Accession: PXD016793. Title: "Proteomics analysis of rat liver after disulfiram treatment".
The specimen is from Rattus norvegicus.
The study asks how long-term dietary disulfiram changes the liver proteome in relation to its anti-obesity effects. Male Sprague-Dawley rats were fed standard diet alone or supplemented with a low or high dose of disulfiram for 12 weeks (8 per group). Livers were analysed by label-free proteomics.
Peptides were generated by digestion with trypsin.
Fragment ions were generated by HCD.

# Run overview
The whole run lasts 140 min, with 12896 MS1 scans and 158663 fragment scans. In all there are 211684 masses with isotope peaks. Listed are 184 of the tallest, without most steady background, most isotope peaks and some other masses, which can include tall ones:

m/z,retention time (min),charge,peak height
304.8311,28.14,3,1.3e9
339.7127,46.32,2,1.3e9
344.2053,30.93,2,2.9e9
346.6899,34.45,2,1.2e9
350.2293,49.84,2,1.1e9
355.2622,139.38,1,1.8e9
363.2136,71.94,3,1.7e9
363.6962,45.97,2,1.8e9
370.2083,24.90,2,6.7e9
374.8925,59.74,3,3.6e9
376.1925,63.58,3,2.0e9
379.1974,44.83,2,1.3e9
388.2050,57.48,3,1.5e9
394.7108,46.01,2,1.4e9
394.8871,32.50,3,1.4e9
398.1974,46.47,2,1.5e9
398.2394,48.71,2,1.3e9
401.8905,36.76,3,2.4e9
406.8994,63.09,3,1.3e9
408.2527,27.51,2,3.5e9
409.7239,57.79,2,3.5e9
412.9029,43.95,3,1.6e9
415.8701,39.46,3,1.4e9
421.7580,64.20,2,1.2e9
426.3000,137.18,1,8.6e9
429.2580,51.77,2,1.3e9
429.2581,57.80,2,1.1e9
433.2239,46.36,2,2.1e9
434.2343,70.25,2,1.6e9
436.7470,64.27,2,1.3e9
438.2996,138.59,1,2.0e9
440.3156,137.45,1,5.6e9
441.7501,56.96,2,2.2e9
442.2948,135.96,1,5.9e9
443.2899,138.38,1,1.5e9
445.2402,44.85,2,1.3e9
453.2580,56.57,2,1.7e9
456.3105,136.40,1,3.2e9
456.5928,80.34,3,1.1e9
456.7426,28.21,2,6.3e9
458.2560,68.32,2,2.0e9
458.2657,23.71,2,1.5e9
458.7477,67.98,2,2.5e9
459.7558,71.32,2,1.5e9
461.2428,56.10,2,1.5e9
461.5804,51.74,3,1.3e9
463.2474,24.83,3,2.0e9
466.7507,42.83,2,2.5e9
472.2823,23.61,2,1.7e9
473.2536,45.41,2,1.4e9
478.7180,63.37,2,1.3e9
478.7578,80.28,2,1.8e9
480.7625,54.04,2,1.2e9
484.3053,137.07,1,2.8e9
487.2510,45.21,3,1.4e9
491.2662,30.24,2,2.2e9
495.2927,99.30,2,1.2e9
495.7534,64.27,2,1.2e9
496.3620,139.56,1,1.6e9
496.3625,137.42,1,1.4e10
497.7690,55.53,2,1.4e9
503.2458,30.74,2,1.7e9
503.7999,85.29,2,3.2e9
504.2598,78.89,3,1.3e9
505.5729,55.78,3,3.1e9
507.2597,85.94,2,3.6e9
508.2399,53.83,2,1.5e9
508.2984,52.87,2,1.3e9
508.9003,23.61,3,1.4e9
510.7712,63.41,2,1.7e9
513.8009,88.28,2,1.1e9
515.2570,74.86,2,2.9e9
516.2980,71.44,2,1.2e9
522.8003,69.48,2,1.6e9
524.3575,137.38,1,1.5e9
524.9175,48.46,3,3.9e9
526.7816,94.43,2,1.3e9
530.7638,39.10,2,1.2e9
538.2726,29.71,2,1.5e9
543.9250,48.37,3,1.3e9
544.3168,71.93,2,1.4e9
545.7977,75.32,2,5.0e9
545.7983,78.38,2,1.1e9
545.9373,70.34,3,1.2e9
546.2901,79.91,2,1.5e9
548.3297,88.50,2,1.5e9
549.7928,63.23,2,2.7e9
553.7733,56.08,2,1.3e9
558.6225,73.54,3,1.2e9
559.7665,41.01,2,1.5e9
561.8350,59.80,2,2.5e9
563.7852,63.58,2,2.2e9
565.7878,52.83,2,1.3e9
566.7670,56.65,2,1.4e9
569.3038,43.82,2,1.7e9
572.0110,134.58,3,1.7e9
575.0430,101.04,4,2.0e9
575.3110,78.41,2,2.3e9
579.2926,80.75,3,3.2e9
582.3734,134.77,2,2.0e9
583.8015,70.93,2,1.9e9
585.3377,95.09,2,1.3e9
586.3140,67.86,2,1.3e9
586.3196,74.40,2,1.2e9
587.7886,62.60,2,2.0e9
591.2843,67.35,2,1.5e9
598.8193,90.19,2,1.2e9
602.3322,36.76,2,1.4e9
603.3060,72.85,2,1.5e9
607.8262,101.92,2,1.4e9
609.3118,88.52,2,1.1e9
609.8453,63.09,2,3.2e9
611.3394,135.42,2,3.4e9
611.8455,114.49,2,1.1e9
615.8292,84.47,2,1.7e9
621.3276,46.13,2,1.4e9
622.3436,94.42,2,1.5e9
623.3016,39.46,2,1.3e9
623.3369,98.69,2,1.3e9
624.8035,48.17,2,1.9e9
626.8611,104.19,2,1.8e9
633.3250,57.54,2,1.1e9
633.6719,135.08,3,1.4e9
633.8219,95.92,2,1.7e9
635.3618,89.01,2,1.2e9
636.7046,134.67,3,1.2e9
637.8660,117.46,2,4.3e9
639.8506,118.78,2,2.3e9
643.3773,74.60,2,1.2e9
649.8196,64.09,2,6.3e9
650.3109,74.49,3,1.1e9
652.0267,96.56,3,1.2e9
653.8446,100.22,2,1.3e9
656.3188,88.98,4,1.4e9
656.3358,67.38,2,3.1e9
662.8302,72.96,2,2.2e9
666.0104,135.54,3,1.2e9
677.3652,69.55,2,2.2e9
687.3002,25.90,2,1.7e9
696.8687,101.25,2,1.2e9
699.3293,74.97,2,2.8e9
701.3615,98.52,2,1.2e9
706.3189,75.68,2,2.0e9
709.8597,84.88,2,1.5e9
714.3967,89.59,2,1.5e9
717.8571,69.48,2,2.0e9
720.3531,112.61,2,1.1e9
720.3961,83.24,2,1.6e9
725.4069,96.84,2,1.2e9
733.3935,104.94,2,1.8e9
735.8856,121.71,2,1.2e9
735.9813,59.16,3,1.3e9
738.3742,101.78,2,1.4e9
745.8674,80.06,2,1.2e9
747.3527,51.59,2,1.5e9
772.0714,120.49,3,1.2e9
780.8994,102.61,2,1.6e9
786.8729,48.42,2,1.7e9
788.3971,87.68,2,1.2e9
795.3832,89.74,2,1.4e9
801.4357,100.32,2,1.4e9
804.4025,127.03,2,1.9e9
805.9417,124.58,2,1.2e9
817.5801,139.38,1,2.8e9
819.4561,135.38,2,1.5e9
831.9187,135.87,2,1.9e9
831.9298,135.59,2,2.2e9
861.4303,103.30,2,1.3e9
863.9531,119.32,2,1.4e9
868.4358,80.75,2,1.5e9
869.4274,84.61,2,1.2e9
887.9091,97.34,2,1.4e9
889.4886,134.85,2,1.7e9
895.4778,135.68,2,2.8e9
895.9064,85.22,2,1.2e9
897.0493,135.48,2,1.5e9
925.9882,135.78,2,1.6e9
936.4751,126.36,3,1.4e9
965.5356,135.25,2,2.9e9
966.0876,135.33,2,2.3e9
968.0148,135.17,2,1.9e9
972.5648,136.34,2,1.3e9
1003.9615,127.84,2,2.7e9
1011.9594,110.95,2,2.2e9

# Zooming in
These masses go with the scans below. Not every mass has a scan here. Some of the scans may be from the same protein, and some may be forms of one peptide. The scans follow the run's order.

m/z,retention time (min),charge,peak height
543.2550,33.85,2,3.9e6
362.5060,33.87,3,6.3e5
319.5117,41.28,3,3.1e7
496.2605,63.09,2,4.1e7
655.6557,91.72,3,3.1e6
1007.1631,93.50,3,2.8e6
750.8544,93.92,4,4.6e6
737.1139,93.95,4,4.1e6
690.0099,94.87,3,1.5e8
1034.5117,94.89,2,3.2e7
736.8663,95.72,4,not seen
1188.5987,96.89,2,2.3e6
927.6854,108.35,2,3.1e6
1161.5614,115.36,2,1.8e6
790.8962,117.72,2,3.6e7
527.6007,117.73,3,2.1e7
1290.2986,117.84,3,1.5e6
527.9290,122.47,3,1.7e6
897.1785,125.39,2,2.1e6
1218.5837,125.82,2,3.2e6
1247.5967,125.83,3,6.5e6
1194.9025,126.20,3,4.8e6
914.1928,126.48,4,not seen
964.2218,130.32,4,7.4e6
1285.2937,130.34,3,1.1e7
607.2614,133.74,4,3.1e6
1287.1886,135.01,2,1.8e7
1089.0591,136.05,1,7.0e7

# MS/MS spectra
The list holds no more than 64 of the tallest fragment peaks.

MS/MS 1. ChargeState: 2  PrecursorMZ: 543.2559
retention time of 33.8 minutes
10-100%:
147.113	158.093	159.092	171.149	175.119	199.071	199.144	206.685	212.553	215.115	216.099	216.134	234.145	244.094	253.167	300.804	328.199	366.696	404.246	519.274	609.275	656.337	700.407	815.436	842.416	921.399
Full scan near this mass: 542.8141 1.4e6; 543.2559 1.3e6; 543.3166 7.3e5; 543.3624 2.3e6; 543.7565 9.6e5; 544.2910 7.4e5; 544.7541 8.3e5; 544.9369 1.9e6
Best match: NEWHDAVSK (0.99)
From: Aldehyde dehydrogenase, mitochondrial (Aldh2, P11884) (or a close relative)
Ion assignments: 147.113 = y_1, 159.092 = imm. W, 216.099 = a_2, 216.134 = y_2-H2O, 234.145 = y_2, 244.094 = b_2, 519.274 = y_5, 656.337 = y_6, 842.416 = y_7

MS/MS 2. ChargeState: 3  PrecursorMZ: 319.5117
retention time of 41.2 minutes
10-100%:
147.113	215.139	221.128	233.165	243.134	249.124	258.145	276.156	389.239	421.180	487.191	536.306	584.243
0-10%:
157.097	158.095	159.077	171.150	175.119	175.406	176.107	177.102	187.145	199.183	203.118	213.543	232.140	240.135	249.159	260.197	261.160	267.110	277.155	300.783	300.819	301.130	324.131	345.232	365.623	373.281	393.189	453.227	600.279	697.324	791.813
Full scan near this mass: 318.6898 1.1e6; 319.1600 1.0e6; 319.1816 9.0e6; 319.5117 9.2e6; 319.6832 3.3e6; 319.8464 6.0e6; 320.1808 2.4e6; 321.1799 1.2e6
Best match: EHT[Dehydrated]AYLIK (0.80); or E[Dehydrated]HTAYLIK (0.05); or another sequence or form (0.15)
The site of the modification is ambiguous.
From: Cytochrome b-c1 complex subunit 1, mitochondrial (Uqcrc1, Q68FY0)
Ion assignments, assuming the first: 147.113 = y_1, 187.145 = y_3++, 260.197 = y_2, 267.110 = b_2, 373.281 = y_3, 393.189 = a_4, 421.180 = b_4, 584.243 = b_5, 697.324 = b_6

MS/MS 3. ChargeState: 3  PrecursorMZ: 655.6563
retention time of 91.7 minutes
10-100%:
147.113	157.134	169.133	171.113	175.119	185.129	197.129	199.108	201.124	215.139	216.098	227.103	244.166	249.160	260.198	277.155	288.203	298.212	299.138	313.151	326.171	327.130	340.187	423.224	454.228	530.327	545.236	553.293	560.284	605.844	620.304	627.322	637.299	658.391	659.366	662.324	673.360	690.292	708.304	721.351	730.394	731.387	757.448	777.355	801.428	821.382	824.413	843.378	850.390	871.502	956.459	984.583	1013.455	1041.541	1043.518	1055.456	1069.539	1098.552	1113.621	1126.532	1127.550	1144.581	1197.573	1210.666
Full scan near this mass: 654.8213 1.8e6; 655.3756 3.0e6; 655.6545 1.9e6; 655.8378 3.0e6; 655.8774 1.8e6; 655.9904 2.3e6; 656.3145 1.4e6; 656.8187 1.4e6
Best match: PTNMTYITNQAAVHFEK (0.99)
From: Stress-induced-phosphoprotein 1 (Stip1, O35814)
Ion assignments: 147.113 = y_1, 171.113 = a_2, 199.108 = b_2, 313.151 = b_3, 423.224 = y_3, 545.236 = b_5, 560.284 = y_4, 690.292 = b_6-H2O, 708.304 = b_6, 730.394 = y_6, 801.428 = y_7, 821.382 = b_7, 1043.518 = y_9, 1127.550 = y_10-NH3, 1144.581 = y_10

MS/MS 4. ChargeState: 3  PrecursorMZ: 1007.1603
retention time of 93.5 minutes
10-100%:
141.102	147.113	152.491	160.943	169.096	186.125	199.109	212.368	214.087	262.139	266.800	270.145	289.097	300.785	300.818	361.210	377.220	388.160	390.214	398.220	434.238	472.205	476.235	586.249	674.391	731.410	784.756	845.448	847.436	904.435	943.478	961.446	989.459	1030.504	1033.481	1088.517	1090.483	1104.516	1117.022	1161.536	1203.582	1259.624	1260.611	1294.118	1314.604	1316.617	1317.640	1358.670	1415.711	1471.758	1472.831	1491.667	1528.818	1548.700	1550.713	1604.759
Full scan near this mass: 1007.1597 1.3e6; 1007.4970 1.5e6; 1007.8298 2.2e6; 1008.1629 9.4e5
Best match: [Carbamidomethyl]-KTFPTVNPSTGEVIC[Carbamidomethyl]QVAEGNKEDVDK (0.45); or K[Carbamidomethyl]TFPTVNPSTGEVIC[Carbamidomethyl]QVAEGNKEDVDK (0.30); or another sequence or form (0.25)
The site of the modification is ambiguous.
From: Aldehyde dehydrogenase, mitochondrial (Aldh2, P11884), if the peptide is right
Ion assignments, assuming the first: 147.113 = y_1, 186.125 = b_1, 262.139 = y_2, 270.145 = b_2-NH3, 361.210 = y_3, 434.238 = b_3, 472.205 = internal-PSTGE, 476.235 = y_4, 731.410 = b_6, 845.448 = b_7, 904.435 = y_8, 1033.481 = y_9, 1104.516 = y_10, 1203.582 = y_11, 1314.604 = y_12-NH3, 1415.711 = b_13, 1491.667 = y_13, 1528.818 = b_14, 1604.759 = y_14

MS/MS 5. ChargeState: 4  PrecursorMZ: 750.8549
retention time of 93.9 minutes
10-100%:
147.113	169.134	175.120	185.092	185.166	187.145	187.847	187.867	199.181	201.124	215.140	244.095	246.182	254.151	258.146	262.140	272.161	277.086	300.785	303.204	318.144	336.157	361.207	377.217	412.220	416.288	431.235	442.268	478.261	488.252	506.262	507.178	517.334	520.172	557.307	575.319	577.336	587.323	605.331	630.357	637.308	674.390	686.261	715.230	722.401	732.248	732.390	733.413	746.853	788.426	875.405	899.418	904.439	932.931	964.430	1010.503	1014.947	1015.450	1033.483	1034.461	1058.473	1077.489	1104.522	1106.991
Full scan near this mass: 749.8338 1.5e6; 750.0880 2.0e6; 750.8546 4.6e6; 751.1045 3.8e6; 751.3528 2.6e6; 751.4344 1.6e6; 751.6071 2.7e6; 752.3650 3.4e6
Best match: KTFPTVNPSTGEVIC[Carbamidomethyl]QVAEGNKEDVDK plus a calcium ion in place of two protons (+37.947 Da), site not determined (0.90)
From: Aldehyde dehydrogenase, mitochondrial (Aldh2, P11884)
Ion assignments: 147.113 = y_1, 262.140 = y_2, 361.207 = y_3, 377.217 = b_3, 412.220 = internal-PTVN, 557.307 = b_5-H2O, 575.319 = b_5, 674.390 = b_6, 746.853 = b_14-NH3++, 788.426 = b_7, 875.405 = y_24+++, 899.418 = b_16++, 904.439 = y_8, 964.430 = y_17++, 1014.947 = y_18++, 1015.450 = y_18++ M+1, 1033.483 = y_9, 1058.473 = y_19++, 1077.489 = b_20++, 1104.522 = y_10, 1106.991 = y_20++

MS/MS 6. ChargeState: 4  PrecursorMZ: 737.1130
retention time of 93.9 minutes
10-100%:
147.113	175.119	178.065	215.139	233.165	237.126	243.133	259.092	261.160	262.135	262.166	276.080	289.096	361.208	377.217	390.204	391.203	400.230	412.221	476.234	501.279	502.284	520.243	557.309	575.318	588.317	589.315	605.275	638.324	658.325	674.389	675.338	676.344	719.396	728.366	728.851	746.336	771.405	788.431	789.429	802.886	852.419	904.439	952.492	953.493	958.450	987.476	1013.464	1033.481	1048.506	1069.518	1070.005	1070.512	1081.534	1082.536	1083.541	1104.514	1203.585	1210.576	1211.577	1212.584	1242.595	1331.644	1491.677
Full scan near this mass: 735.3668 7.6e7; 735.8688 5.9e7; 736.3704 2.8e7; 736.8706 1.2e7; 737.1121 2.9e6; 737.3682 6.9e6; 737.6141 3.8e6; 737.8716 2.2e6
Best match: no confident match

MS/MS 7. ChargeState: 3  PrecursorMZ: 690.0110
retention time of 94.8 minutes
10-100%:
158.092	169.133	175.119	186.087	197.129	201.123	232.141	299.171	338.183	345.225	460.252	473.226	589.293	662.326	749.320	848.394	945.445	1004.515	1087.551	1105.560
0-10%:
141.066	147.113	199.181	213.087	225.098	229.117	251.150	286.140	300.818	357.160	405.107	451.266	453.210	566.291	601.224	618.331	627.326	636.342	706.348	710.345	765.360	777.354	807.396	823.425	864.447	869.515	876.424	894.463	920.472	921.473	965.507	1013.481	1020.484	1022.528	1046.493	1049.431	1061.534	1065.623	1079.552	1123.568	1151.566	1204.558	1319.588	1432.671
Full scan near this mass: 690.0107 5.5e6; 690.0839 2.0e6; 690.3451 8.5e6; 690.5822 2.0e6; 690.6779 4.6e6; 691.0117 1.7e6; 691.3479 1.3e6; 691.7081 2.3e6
Best match: NALISHLDGTTPVC[Carbamidomethyl]EDIGR (0.99)
From: Cytochrome b-c1 complex subunit 1, mitochondrial (Uqcrc1, Q68FY0)
Ion assignments: 158.092 = a_2, 169.133 = internal-PV-CO, 175.119 = y_1, 186.087 = b_2, 197.129 = internal-PV, 201.123 = internal-IS, 225.098 = internal-SH, 229.117 = internal-LD, 232.141 = y_2, 251.150 = internal-HL, 286.140 = internal-LDG, 299.171 = b_3, 338.183 = internal-ISH, 345.225 = y_3, 357.160 = internal-PVC[Carbamidomethyl], 405.107 = internal-C[Carbamidomethyl]ED, 451.266 = internal-LISH, 453.210 = internal-SHLD, 460.252 = y_4, 473.226 = y_8++, 589.293 = y_5, 601.224 = internal-PVC[Carbamidomethyl]ED, 618.331 = b_6-H2O, 636.342 = b_6, 749.320 = y_6, 848.394 = y_7, 864.447 = b_8, 876.424 = y_16-H2O++, 921.473 = b_9, 945.445 = y_8, 1004.515 = b_10-H2O, 1022.528 = b_10, 1046.493 = y_9, 1105.560 = b_11-H2O, 1123.568 = b_11, 1204.558 = y_11, 1319.588 = y_12, 1432.671 = y_13

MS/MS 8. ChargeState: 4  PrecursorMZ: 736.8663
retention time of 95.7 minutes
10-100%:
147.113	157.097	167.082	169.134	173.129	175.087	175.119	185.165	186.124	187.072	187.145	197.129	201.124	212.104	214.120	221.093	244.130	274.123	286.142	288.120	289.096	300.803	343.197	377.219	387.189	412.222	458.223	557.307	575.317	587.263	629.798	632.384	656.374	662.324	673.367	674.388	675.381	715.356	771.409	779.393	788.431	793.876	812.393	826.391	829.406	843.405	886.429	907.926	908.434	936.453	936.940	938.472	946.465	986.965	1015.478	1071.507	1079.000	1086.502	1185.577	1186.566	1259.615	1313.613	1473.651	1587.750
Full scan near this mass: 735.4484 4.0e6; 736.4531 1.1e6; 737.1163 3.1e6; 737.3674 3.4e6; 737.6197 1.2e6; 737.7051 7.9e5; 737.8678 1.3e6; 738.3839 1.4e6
Compared with scan 5, the neutral mass is about 55.95 Da lighter. Shared peaks include scan 5's b_3, b_5, b_6, b_7 and y_1. Moved by the same mass, divided by the ion's charge: that scan's y_17++ to 936.453, y_18++ to 986.965, y_20++ to 1079.000.
Best match: KTFPTVNPSTGEVIC[Carbamidomethyl]QVAEGNKEDVD[Dehydrated]K (0.85); or another sequence or form (0.15)
From: Aldehyde dehydrogenase, mitochondrial (Aldh2, P11884)
Ion assignments: 147.113 = y_1, 173.129 = internal-TV-CO, 186.124 = internal-VN-CO, 187.072 = internal-GE, 201.124 = internal-TV, 212.104 = internal-NP, 214.120 = internal-VN, 244.130 = y_2, 274.123 = internal-IC[Carbamidomethyl], 288.120 = internal-TGE, 289.096 = internal-C[Carbamidomethyl]Q, 343.197 = y_3, 377.219 = b_3, 387.189 = internal-TGEV, 458.223 = y_4, 557.307 = b_5-H2O, 575.317 = b_5, 587.263 = y_5, 656.374 = b_6-H2O, 674.388 = b_6, 715.356 = y_6, 771.409 = b_7-NH3, 788.431 = b_7, 793.876 = y_14++, 812.393 = y_7-NH3, 829.406 = y_7, 843.405 = y_15++, 886.429 = y_8, 907.926 = y_16++, 908.434 = y_16++ M+1, 936.453 = y_17++, 986.965 = y_18++, 1015.478 = y_9, 1079.000 = y_20++, 1086.502 = y_10, 1185.577 = y_11, 1259.615 = b_12, 1313.613 = y_12, 1473.651 = y_13

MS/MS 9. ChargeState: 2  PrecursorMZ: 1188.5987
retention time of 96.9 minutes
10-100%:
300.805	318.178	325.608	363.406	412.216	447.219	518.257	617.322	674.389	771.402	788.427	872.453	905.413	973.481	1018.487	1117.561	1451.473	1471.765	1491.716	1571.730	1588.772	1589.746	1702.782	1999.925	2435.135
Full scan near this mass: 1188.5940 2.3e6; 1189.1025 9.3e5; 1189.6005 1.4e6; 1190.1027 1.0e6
Against scan 8, this peptide measures about 568.25 Da lighter. Recurring here: that scan's b_6 and b_7. Moved by the same mass: that scan's y_8 to 318.178 (y_3 here), y_9 to 447.219 (y_4 here), y_10 to 518.257 (y_5 here), y_11 to 617.322 (y_6 here), y_13 to 905.413 (y_8 here).
Best match: KTFPTVNPSTGEVIC[Carbamidomethyl]QVAEGNK (0.90)
From: Aldehyde dehydrogenase, mitochondrial (Aldh2, P11884)
Ion assignments: 318.178 = y_3, 412.216 = internal-PTVN, 447.219 = y_4, 518.257 = y_5, 617.322 = y_6, 674.389 = b_6, 771.402 = b_7-NH3, 788.427 = b_7, 905.413 = y_8, 1018.487 = y_9, 1117.561 = y_10, 1471.765 = b_14, 1491.716 = y_14, 1571.730 = y_15-NH3, 1588.772 = y_15, 1702.782 = y_16

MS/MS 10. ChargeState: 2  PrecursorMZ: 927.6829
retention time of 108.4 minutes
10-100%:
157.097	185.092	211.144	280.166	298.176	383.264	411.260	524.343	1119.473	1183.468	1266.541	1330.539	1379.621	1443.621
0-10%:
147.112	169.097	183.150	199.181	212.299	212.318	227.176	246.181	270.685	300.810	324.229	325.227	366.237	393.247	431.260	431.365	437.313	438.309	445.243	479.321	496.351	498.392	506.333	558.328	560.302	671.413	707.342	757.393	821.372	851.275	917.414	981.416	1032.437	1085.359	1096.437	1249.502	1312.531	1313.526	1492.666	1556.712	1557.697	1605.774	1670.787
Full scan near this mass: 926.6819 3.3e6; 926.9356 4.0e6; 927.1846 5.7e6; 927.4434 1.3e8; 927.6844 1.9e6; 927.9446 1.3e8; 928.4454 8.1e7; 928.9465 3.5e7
Best match: not identified

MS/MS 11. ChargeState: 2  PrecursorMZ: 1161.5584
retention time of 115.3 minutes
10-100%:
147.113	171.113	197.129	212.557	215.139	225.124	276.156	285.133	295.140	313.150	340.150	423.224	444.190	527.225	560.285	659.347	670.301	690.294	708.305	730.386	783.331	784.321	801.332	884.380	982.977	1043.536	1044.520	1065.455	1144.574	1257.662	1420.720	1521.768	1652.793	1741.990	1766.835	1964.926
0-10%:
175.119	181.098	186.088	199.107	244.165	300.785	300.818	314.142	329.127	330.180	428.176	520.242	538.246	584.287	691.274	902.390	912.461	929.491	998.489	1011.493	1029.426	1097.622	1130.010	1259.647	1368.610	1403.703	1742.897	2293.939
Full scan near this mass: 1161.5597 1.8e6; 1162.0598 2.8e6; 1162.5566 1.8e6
Relative to scan 3, the neutral mass is about 357.16 Da heavier. Recurring here: that scan's y_1, y_3, y_4, y_6, y_9 and y_10. Shifted by that mass: that scan's b_3 to 670.301 (b_6 here), b_5 to 902.390 (b_8 here), b_6 to 1065.455 (b_9 here).
Best match: ELDPTNMTYITNQAAVHFEK (0.99)
From: Stress-induced-phosphoprotein 1 (Stip1, O35814)
Ion assignments: 147.113 = y_1, 171.113 = internal-AV, 181.098 = internal-PT-H2O, 199.107 = internal-PT, 215.139 = a_2, 225.124 = b_2-H2O, 276.156 = y_2, 285.133 = internal-HF, 295.140 = internal-PTN-H2O, 313.150 = internal-PTN, 340.150 = b_3-H2O, 423.224 = y_3, 428.176 = internal-DPTN, 444.190 = internal-PTNM, 538.246 = b_5-H2O, 560.285 = y_4, 659.347 = y_5, 670.301 = b_6, 708.305 = internal-PTNMTY, 730.386 = y_6, 783.331 = b_7-H2O, 784.321 = b_7-NH3, 801.332 = b_7, 884.380 = b_8-H2O, 902.390 = b_8, 912.461 = y_8-NH3, 929.491 = y_8, 982.977 = y_17++, 1043.536 = y_9, 1065.455 = b_9, 1144.574 = y_10, 1257.662 = y_11, 1403.703 = y_12-NH3, 1420.720 = y_12, 1521.768 = y_13, 1652.793 = y_14, 1766.835 = y_15, 1964.926 = y_17

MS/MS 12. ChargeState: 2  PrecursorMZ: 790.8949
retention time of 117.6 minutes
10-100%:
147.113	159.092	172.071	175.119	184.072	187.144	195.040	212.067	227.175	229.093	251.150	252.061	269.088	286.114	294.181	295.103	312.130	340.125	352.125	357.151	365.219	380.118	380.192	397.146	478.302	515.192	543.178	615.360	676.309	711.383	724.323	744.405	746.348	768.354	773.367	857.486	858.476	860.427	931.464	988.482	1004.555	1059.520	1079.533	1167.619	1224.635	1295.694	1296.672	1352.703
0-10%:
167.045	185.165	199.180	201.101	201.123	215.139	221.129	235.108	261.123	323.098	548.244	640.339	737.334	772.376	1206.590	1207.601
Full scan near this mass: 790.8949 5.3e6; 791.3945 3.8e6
Best match: NNGAGYFLEHLAFK (0.99)
From: Cytochrome b-c1 complex subunit 1, mitochondrial (Uqcrc1, Q68FY0)
Ion assignments: 147.113 = y_1, 172.071 = internal-NG, 201.101 = a_2, 212.067 = b_2-NH3, 229.093 = b_2, 251.150 = internal-HL, 269.088 = b_3-NH3, 286.114 = b_3, 294.181 = y_2, 340.125 = b_4-NH3, 357.151 = b_4, 365.219 = y_3, 380.192 = internal-LEH, 397.146 = b_5-NH3, 478.302 = y_4, 615.360 = y_5, 744.405 = y_6, 857.486 = y_7, 1004.555 = y_8, 1167.619 = y_9, 1224.635 = y_10, 1352.703 = y_12

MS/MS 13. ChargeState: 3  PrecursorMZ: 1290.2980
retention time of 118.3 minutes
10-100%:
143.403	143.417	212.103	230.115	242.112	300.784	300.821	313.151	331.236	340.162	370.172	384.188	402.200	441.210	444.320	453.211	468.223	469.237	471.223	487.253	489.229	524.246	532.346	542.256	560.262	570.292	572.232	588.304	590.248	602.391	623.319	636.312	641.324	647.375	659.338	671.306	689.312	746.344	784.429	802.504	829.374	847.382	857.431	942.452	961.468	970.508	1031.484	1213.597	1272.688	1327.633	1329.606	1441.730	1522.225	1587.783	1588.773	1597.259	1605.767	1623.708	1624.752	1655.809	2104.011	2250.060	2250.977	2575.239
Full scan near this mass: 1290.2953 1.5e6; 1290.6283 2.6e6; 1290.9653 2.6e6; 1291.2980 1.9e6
Best match: SAAATSAVPAPNQQPEVFC[Carbamidomethyl]NQIFINNEWHDAVSKK (0.90)
From: Aldehyde dehydrogenase, mitochondrial (Aldh2, P11884)
Ion assignments: 212.103 = b_3-H2O, 230.115 = b_3, 340.162 = internal-PNQ, 384.188 = b_5-H2O, 402.200 = b_5, 471.223 = b_6-H2O, 489.229 = b_6, 532.346 = y_5, 542.256 = b_7-H2O, 560.262 = b_7, 636.312 = internal-PAPNQQ, 641.324 = b_8-H2O, 647.375 = y_6, 659.338 = b_8, 784.429 = y_7, 970.508 = y_8, 1213.597 = y_10, 1327.633 = y_11, 1587.783 = y_13, 1588.773 = y_13 M+1, 1597.259 = y_27-NH3++, 1605.767 = y_27++, 2250.060 = y_18, 2575.239 = y_21

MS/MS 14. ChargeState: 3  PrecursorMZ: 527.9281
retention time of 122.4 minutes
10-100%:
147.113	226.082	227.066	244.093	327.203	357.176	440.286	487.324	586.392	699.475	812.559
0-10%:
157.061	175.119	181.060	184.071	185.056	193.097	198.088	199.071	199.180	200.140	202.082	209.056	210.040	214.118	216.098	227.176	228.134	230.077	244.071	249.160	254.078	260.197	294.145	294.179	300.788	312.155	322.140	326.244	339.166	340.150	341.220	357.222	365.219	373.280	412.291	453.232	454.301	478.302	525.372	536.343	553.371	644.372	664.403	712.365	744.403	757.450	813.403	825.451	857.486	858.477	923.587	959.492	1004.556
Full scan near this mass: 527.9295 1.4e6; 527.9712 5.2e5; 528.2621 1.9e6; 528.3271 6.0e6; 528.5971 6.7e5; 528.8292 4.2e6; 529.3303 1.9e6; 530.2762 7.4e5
Compared with scan 12, the neutral mass is about 0.99 Da heavier. Shared peaks include that scan's y_1, y_2, y_3, y_4, y_6, y_7 and y_8. Shifted by that mass: that scan's b_2 to 230.077.
Best match: NN[Deamidated]GAGYFLEHLAFK (0.75); or N[Deamidated]NGAGYFLEHLAFK (0.10); or another sequence or form (0.15)
The site of the modification is ambiguous.
From: Cytochrome b-c1 complex subunit 1, mitochondrial (Uqcrc1, Q68FY0)
Ion assignments, assuming the first: 147.113 = y_1, 202.082 = a_2, 230.077 = b_2, 294.179 = y_2, 365.219 = y_3, 478.302 = y_4, 744.403 = y_6, 857.486 = y_7, 1004.556 = y_8

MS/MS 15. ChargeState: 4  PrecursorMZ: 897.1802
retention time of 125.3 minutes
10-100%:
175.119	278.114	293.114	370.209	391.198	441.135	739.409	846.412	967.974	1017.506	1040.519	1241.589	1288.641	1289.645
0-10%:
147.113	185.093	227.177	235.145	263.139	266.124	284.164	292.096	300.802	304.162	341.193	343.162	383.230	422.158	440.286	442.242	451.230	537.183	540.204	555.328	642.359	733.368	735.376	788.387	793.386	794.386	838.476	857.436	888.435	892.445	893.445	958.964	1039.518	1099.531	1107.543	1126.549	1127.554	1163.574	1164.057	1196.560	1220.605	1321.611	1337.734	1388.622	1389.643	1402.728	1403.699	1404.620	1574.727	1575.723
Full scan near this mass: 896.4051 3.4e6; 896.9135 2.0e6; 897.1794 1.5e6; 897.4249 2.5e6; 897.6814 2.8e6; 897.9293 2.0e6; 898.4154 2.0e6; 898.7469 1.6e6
Best match: HQQLLDLAQDHFSSVSQVYEEDAVP[Oxidation]SITPC[Carbamidomethyl]R (0.35); or another sequence or form (0.65)
From: Cytochrome b-c1 complex subunit 1, mitochondrial (Uqcrc1, Q68FY0), if the peptide is right
Ion assignments: 175.119 = y_1, 266.124 = b_2, 733.368 = y_6, 735.376 = b_6, 846.412 = y_7, 958.964 = b_17-H2O++, 967.974 = b_17++, 1017.506 = b_18++, 1107.543 = y_29+++, 1163.574 = b_20++, 1389.643 = y_12

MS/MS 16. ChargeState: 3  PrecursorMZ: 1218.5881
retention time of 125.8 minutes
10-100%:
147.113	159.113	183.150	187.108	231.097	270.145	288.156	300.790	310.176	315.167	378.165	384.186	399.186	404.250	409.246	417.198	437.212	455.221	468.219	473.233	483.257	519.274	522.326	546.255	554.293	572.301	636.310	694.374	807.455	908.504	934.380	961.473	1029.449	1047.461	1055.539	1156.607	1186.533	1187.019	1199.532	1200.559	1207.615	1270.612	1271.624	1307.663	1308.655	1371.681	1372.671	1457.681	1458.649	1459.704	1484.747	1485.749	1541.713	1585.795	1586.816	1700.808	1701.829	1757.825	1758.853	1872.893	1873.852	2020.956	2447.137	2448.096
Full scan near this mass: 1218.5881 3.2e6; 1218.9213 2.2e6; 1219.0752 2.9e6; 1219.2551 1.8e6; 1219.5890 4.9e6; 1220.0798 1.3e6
Best match: AAATSAVPAPNQQPEVFC[Carbamidomethyl]NQIFINNEWHDAVSK (0.90)
From: Aldehyde dehydrogenase, mitochondrial (Aldh2, P11884)
Ion assignments: 147.113 = y_1, 315.167 = b_4, 384.186 = b_5-H2O, 404.250 = y_4, 455.221 = b_6-H2O, 468.219 = internal-PNQQ, 473.233 = b_6, 519.274 = y_5, 554.293 = b_7-H2O, 572.301 = b_7, 636.310 = internal-PAPNQQ, 1199.532 = y_10, 1207.615 = b_13, 1457.681 = y_24++, 1459.704 = y_12, 1541.713 = y_26++, 1700.808 = y_14, 1701.829 = b_31-H2O++, 2447.137 = y_20

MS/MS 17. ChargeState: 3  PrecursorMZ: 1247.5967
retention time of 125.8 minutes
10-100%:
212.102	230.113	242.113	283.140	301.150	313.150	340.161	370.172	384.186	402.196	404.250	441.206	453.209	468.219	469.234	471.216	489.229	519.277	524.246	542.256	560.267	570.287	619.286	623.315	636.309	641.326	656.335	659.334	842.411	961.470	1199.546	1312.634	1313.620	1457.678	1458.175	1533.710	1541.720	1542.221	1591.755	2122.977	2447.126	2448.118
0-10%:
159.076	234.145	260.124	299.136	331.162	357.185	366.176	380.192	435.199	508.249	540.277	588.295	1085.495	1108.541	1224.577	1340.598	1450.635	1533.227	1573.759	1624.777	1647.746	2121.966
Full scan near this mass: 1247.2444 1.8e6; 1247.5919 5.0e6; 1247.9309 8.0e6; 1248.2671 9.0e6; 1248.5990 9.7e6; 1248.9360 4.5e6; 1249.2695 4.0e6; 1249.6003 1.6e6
Against scan 16, the neutral mass is about 87.03 Da heavier. The two peak together, so the shorter may have broken off the longer in the ion source. The peaks in common include that scan's y_4, y_5, y_10, y_20, y_24++ and y_26++. Shifted by that mass: scan 16's b_4 to 402.196 (b_5 here), b_6 to 560.267 (b_7 here), b_7 to 659.334 (b_8 here), y_1 to 234.145 (y_2 here).
Best match: SAAATSAVPAPNQQPEVFC[Carbamidomethyl]NQIFINNEWHDAVSK (0.99)
From: Aldehyde dehydrogenase, mitochondrial (Aldh2, P11884)
Ion assignments: 159.076 = b_2, 212.102 = b_3-H2O, 230.113 = b_3, 234.145 = y_2, 242.113 = internal-ATS-H2O, 260.124 = internal-ATS, 283.140 = b_4-H2O, 301.150 = b_4, 331.162 = internal-AATS, 340.161 = internal-PNQ, 380.192 = internal-PAPN, 384.186 = b_5-H2O, 402.196 = b_5, 404.250 = y_4, 468.219 = internal-PNQQ, 471.216 = b_6-H2O, 489.229 = b_6, 508.249 = internal-PAPNQ, 519.277 = y_5, 542.256 = b_7-H2O, 560.267 = b_7, 636.309 = internal-PAPNQQ, 641.326 = b_8-H2O, 656.335 = y_6, 659.334 = b_8, 842.411 = y_7, 1085.495 = y_9, 1199.546 = y_10, 1312.634 = y_11, 1457.678 = y_24++, 1458.175 = y_24++ M+1, 1541.720 = y_26++, 2121.966 = y_17, 2122.977 = y_17 M+1, 2447.126 = y_20, 2448.118 = y_20 M+1

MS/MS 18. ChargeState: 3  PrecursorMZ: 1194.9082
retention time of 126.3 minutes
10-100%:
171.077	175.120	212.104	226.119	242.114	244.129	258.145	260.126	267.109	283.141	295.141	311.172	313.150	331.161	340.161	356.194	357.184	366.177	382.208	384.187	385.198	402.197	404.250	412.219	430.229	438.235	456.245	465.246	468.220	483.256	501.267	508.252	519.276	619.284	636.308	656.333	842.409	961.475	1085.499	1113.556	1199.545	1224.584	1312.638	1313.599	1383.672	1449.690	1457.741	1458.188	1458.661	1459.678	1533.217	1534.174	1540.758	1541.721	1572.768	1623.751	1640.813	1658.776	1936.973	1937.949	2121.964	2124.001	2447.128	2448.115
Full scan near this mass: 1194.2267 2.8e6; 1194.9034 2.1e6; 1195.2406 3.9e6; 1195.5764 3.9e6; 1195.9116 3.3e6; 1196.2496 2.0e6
Compared with scan 16, this peptide measures about 71.04 Da lighter. Shared peaks include scan 16's y_4, y_5, y_10, y_12, y_20 and y_26++. Shifted by that mass: scan 16's b_4 to 244.129 (b_3 here), b_6 to 402.197 (b_5 here), b_7 to 501.267 (b_6 here).
Best match: AATSAVPAPNQQPEVFC[Carbamidomethyl]NQIFINNEWHDAVSK (0.90)
From: Aldehyde dehydrogenase, mitochondrial (Aldh2, P11884)
Ion assignments: 212.104 = internal-PN, 226.119 = b_3-H2O, 244.129 = b_3, 258.145 = internal-SAV, 283.141 = internal-APN, 313.150 = b_4-H2O, 331.161 = b_4, 340.161 = internal-PNQ, 356.194 = internal-NQI, 384.187 = b_5-H2O, 402.197 = b_5, 404.250 = y_4, 468.220 = internal-PNQQ, 483.256 = b_6-H2O, 501.267 = b_6, 508.252 = internal-PAPNQ, 519.276 = y_5, 636.308 = internal-PAPNQQ, 656.333 = y_6, 842.409 = y_7, 1085.499 = y_9, 1199.545 = y_10, 1312.638 = y_11, 1459.678 = y_12, 1533.217 = y_26-NH3++, 1541.721 = y_26++, 1572.768 = y_13, 2121.964 = y_17, 2124.001 = b_20, 2447.128 = y_20, 2448.115 = y_20 M+1

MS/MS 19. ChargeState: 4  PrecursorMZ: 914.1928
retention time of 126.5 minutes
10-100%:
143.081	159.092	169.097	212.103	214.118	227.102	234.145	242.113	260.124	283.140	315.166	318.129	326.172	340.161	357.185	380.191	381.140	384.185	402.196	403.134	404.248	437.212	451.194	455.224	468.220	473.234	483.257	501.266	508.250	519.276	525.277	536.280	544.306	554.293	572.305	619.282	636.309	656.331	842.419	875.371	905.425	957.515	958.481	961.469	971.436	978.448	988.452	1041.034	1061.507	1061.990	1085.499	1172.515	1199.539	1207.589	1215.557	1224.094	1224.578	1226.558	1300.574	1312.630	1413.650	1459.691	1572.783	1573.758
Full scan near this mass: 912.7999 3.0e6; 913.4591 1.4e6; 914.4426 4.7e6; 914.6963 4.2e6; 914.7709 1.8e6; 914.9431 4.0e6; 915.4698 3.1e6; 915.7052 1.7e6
The same neutral mass as scan 16, at another charge. Recurring here: scan 16's b_4, b_6, b_7, b_13, y_4, y_5, y_10 and y_12.
Best match: AAATSAVPAPNQQPEVFC[Carbamidomethyl]NQIFINNEWHDAVSK (0.99)
From: Aldehyde dehydrogenase, mitochondrial (Aldh2, P11884)
Ion assignments: 143.081 = b_2, 159.092 = imm. W, 169.097 = internal-PA, 212.103 = internal-PN, 214.118 = b_3, 227.102 = internal-PE, 234.145 = y_2, 242.113 = internal-ATS-H2O, 260.124 = internal-ATS, 283.140 = internal-APN, 315.166 = b_4, 326.172 = internal-PEV, 340.161 = internal-PNQ, 380.191 = internal-PAPN, 384.185 = b_5-H2O, 402.196 = b_5, 404.248 = y_4, 455.224 = b_6-H2O, 468.220 = internal-PNQQ, 473.234 = b_6, 501.266 = y_5-H2O, 508.250 = internal-PAPNQ, 519.276 = y_5, 544.306 = a_7, 554.293 = b_7-H2O, 572.305 = b_7, 636.309 = internal-PAPNQQ, 656.331 = y_6, 842.419 = y_7, 1061.507 = y_17++, 1085.499 = y_9, 1199.539 = y_10, 1207.589 = b_13, 1215.557 = y_20-NH3++, 1224.094 = y_20++, 1312.630 = y_11, 1459.691 = y_12, 1572.783 = y_13

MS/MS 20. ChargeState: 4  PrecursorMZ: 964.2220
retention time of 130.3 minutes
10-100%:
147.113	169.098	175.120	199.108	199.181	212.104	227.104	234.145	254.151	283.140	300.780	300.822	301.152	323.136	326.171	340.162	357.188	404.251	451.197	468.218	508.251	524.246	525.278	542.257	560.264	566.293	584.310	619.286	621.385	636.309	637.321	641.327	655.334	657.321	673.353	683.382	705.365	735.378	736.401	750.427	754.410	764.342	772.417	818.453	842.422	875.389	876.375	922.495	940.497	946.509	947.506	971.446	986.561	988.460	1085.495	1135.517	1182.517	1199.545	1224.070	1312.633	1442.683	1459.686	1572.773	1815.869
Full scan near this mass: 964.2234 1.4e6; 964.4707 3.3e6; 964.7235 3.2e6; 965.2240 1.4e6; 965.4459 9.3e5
Relative to scan 17, this peptide measures about 113.09 Da heavier. The peaks in common include that scan's y_2, y_4, y_7, y_9, y_10 and y_11. Shifted by that mass: that scan's b_7 to 673.353 (b_8 here), b_8 to 772.417 (b_9 here).
Best match: LSAAATSAVPAPNQQPEVFC[Carbamidomethyl]NQIFINNEWHDAVSK (0.90)
From: Aldehyde dehydrogenase, mitochondrial (Aldh2, P11884)
Ion assignments: 147.113 = y_1, 234.145 = y_2, 254.151 = b_3-H2O, 283.140 = internal-APN, 301.152 = internal-SAAA, 326.171 = internal-PEV, 340.162 = internal-PNQ, 404.251 = y_4, 468.218 = internal-PNQQ, 508.251 = internal-PAPNQ, 584.310 = b_7-H2O, 636.309 = internal-PAPNQQ, 655.334 = b_8-H2O, 673.353 = b_8, 754.410 = b_9-H2O, 772.417 = b_9, 842.422 = y_7, 922.495 = b_11-H2O, 940.497 = b_11, 971.446 = y_8, 1085.495 = y_9, 1182.517 = y_10-NH3, 1199.545 = y_10, 1224.070 = y_20++, 1312.633 = y_11, 1442.683 = y_12-NH3, 1459.686 = y_12, 1572.773 = y_13

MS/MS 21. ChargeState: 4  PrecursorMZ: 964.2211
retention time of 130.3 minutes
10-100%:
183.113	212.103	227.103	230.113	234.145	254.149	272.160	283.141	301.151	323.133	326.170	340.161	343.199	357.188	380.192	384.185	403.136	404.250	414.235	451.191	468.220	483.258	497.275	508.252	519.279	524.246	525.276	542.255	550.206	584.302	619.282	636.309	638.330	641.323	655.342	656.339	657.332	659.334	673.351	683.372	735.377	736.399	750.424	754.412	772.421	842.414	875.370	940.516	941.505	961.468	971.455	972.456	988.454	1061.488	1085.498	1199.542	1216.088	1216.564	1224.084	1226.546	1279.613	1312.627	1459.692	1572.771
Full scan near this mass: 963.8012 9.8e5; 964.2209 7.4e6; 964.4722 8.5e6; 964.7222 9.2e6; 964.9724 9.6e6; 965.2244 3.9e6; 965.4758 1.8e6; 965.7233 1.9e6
Same precursor as scan 20 and at about the same time. The peaks in common include scan 20's y_7, y_8, y_9, y_10, y_11, y_12, y_13 and y_20++.
Best match: LSAAATSAVPAPNQQPEVFC[Carbamidomethyl]NQIFINNEWHDAVSK (0.99)
From: Aldehyde dehydrogenase, mitochondrial (Aldh2, P11884)
Ion assignments: 183.113 = b_2-H2O, 212.103 = internal-PN, 227.103 = internal-PE, 230.113 = internal-SAA, 234.145 = y_2, 254.149 = b_3-H2O, 272.160 = b_3, 283.141 = internal-APN, 301.151 = internal-SAAA, 326.170 = internal-PEV, 340.161 = internal-PNQ, 343.199 = b_4, 380.192 = internal-PAPN, 403.136 = internal-C[Carbamidomethyl]NQ, 404.250 = y_4, 414.235 = b_5, 468.220 = internal-PNQQ, 497.275 = b_6-H2O, 508.252 = internal-PAPNQ, 519.279 = y_5, 550.206 = internal-FC[Carbamidomethyl]NQ, 584.302 = b_7-H2O, 636.309 = internal-PAPNQQ, 638.330 = y_6-H2O, 655.342 = b_8-H2O, 656.339 = y_6, 673.351 = b_8, 754.412 = b_9-H2O, 772.421 = b_9, 842.414 = y_7, 940.516 = b_11, 971.455 = y_8, 1061.488 = y_17++, 1085.498 = y_9, 1199.542 = y_10, 1224.084 = y_20++, 1312.627 = y_11, 1459.692 = y_12, 1572.771 = y_13

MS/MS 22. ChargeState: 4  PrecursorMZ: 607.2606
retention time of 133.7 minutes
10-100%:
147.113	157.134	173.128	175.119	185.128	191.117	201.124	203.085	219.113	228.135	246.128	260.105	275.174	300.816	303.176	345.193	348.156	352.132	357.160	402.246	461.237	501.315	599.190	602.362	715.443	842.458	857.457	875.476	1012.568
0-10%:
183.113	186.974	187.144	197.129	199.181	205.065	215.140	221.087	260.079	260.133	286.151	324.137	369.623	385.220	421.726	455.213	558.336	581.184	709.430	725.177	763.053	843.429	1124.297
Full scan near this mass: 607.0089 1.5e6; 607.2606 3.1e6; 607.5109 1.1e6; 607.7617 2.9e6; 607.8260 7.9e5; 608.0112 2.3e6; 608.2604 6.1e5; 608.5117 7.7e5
Best match: unidentified

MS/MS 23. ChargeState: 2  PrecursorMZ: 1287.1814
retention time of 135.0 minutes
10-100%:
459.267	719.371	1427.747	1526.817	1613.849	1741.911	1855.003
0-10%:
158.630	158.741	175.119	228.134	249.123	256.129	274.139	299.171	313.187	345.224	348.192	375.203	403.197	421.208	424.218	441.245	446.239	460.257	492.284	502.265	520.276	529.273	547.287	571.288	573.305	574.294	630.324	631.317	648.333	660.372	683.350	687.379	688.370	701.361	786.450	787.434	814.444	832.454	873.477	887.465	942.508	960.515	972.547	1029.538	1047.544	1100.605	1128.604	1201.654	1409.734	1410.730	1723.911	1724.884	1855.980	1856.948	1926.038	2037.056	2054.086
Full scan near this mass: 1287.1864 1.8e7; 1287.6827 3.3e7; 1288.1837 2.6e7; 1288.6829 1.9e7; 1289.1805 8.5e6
Best match: TATFVQALQSVPETQVSVLDNGLR (0.99)
From: Cytochrome b-c1 complex subunit 1, mitochondrial (Uqcrc1, Q68FY0)
Ion assignments: 175.119 = y_1, 228.134 = internal-VQ, 249.123 = internal-TF, 256.129 = b_3-H2O, 274.139 = b_3, 299.171 = internal-VQA, 313.187 = internal-QAL, 345.224 = y_3, 348.192 = internal-TFV, 375.203 = internal-FVQ, 403.197 = b_4-H2O, 421.208 = b_4, 441.245 = internal-QALQ, 446.239 = internal-FVQA, 459.267 = y_4, 492.284 = a_5, 502.265 = b_5-H2O, 520.276 = b_5, 574.294 = y_5, 630.324 = b_6-H2O, 648.333 = b_6, 687.379 = y_6, 701.361 = b_7-H2O, 719.371 = b_7, 786.450 = y_7, 814.444 = b_8-H2O, 832.454 = b_8, 873.477 = y_8, 942.508 = b_9-H2O, 960.515 = b_9, 972.547 = y_9, 1029.538 = b_10-H2O, 1047.544 = b_10, 1100.605 = y_10, 1128.604 = b_11-H2O, 1201.654 = y_11, 1409.734 = y_13-H2O, 1410.730 = y_13-NH3, 1427.747 = y_13, 1526.817 = y_14, 1613.849 = y_15, 1723.911 = y_16-H2O, 1724.884 = y_16-NH3, 1741.911 = y_16, 1855.003 = y_17, 1926.038 = y_18, 2037.056 = y_19-NH3, 2054.086 = y_19

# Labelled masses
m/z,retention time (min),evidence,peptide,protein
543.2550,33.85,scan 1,NEWHDAVSK,Aldh2 (or a close relative)
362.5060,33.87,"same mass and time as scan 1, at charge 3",NEWHDAVSK,Aldh2 (or a close relative)
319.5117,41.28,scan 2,EHT[Dehydrated]AYLIK (site uncertain),Uqcrc1
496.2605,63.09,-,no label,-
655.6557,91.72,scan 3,PTNMTYITNQAAVHFEK,Stip1
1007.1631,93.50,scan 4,[Carbamidomethyl]-KTFPTVNPSTGEVIC[Carbamidomethyl]QVAEGNKEDVDK (only a guess),"Aldh2, if the peptide is right"
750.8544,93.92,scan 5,KTFPTVNPSTGEVIC[Carbamidomethyl]QVAEGNKEDVDK + a calcium ion in place of two protons (+37.947 Da) (site open),Aldh2
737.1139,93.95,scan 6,no label,-
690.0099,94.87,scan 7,NALISHLDGTTPVC[Carbamidomethyl]EDIGR,Uqcrc1
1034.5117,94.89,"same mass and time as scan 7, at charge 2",NALISHLDGTTPVC[Carbamidomethyl]EDIGR,Uqcrc1
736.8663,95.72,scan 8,KTFPTVNPSTGEVIC[Carbamidomethyl]QVAEGNKEDVD[Dehydrated]K,Aldh2
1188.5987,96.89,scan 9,KTFPTVNPSTGEVIC[Carbamidomethyl]QVAEGNK,Aldh2
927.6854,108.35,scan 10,no label,-
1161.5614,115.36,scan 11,ELDPTNMTYITNQAAVHFEK,Stip1
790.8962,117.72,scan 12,NNGAGYFLEHLAFK,Uqcrc1
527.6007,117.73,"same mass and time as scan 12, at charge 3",NNGAGYFLEHLAFK,Uqcrc1
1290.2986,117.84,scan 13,SAAATSAVPAPNQQPEVFC[Carbamidomethyl]NQIFINNEWHDAVSKK,Aldh2
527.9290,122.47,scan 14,NN[Deamidated]GAGYFLEHLAFK (site uncertain),Uqcrc1
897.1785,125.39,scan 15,HQQLLDLAQDHFSSVSQVYEEDAVP[Oxidation]SITPC[Carbamidomethyl]R (only a guess),"Uqcrc1, if the peptide is right"
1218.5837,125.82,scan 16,AAATSAVPAPNQQPEVFC[Carbamidomethyl]NQIFINNEWHDAVSK,Aldh2
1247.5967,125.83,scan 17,SAAATSAVPAPNQQPEVFC[Carbamidomethyl]NQIFINNEWHDAVSK,Aldh2
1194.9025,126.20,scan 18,AATSAVPAPNQQPEVFC[Carbamidomethyl]NQIFINNEWHDAVSK,Aldh2
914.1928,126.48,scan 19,AAATSAVPAPNQQPEVFC[Carbamidomethyl]NQIFINNEWHDAVSK,Aldh2
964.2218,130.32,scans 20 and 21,LSAAATSAVPAPNQQPEVFC[Carbamidomethyl]NQIFINNEWHDAVSK,Aldh2
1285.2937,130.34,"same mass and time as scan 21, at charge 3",LSAAATSAVPAPNQQPEVFC[Carbamidomethyl]NQIFINNEWHDAVSK,Aldh2
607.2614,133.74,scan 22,no label,-
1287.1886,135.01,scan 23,TATFVQALQSVPETQVSVLDNGLR,Uqcrc1
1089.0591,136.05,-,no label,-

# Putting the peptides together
- Scans 1, 5, 8, 9, 13, 16, 17, 18, 19, 20 and 21: 8 peptides of Aldehyde dehydrogenase, mitochondrial (Aldh2, P11884). These scans cover residues 19-80 of its 519 residues. 1 of the peptides could also come from a close relative. Scan 4 may belong here too.
- Scans 2, 7, 12, 14 and 23: 4 peptides of Cytochrome b-c1 complex subunit 1, mitochondrial (Uqcrc1, Q68FY0). These scans cover residues 35-58, 86-99, 127-134 and 397-415 of its 480 residues. Scan 15 may belong here too.
- Scans 3 and 11: 2 peptides of Stress-induced-phosphoprotein 1 (Stip1, O35814). These scans cover residues 253-272 of its 543 residues.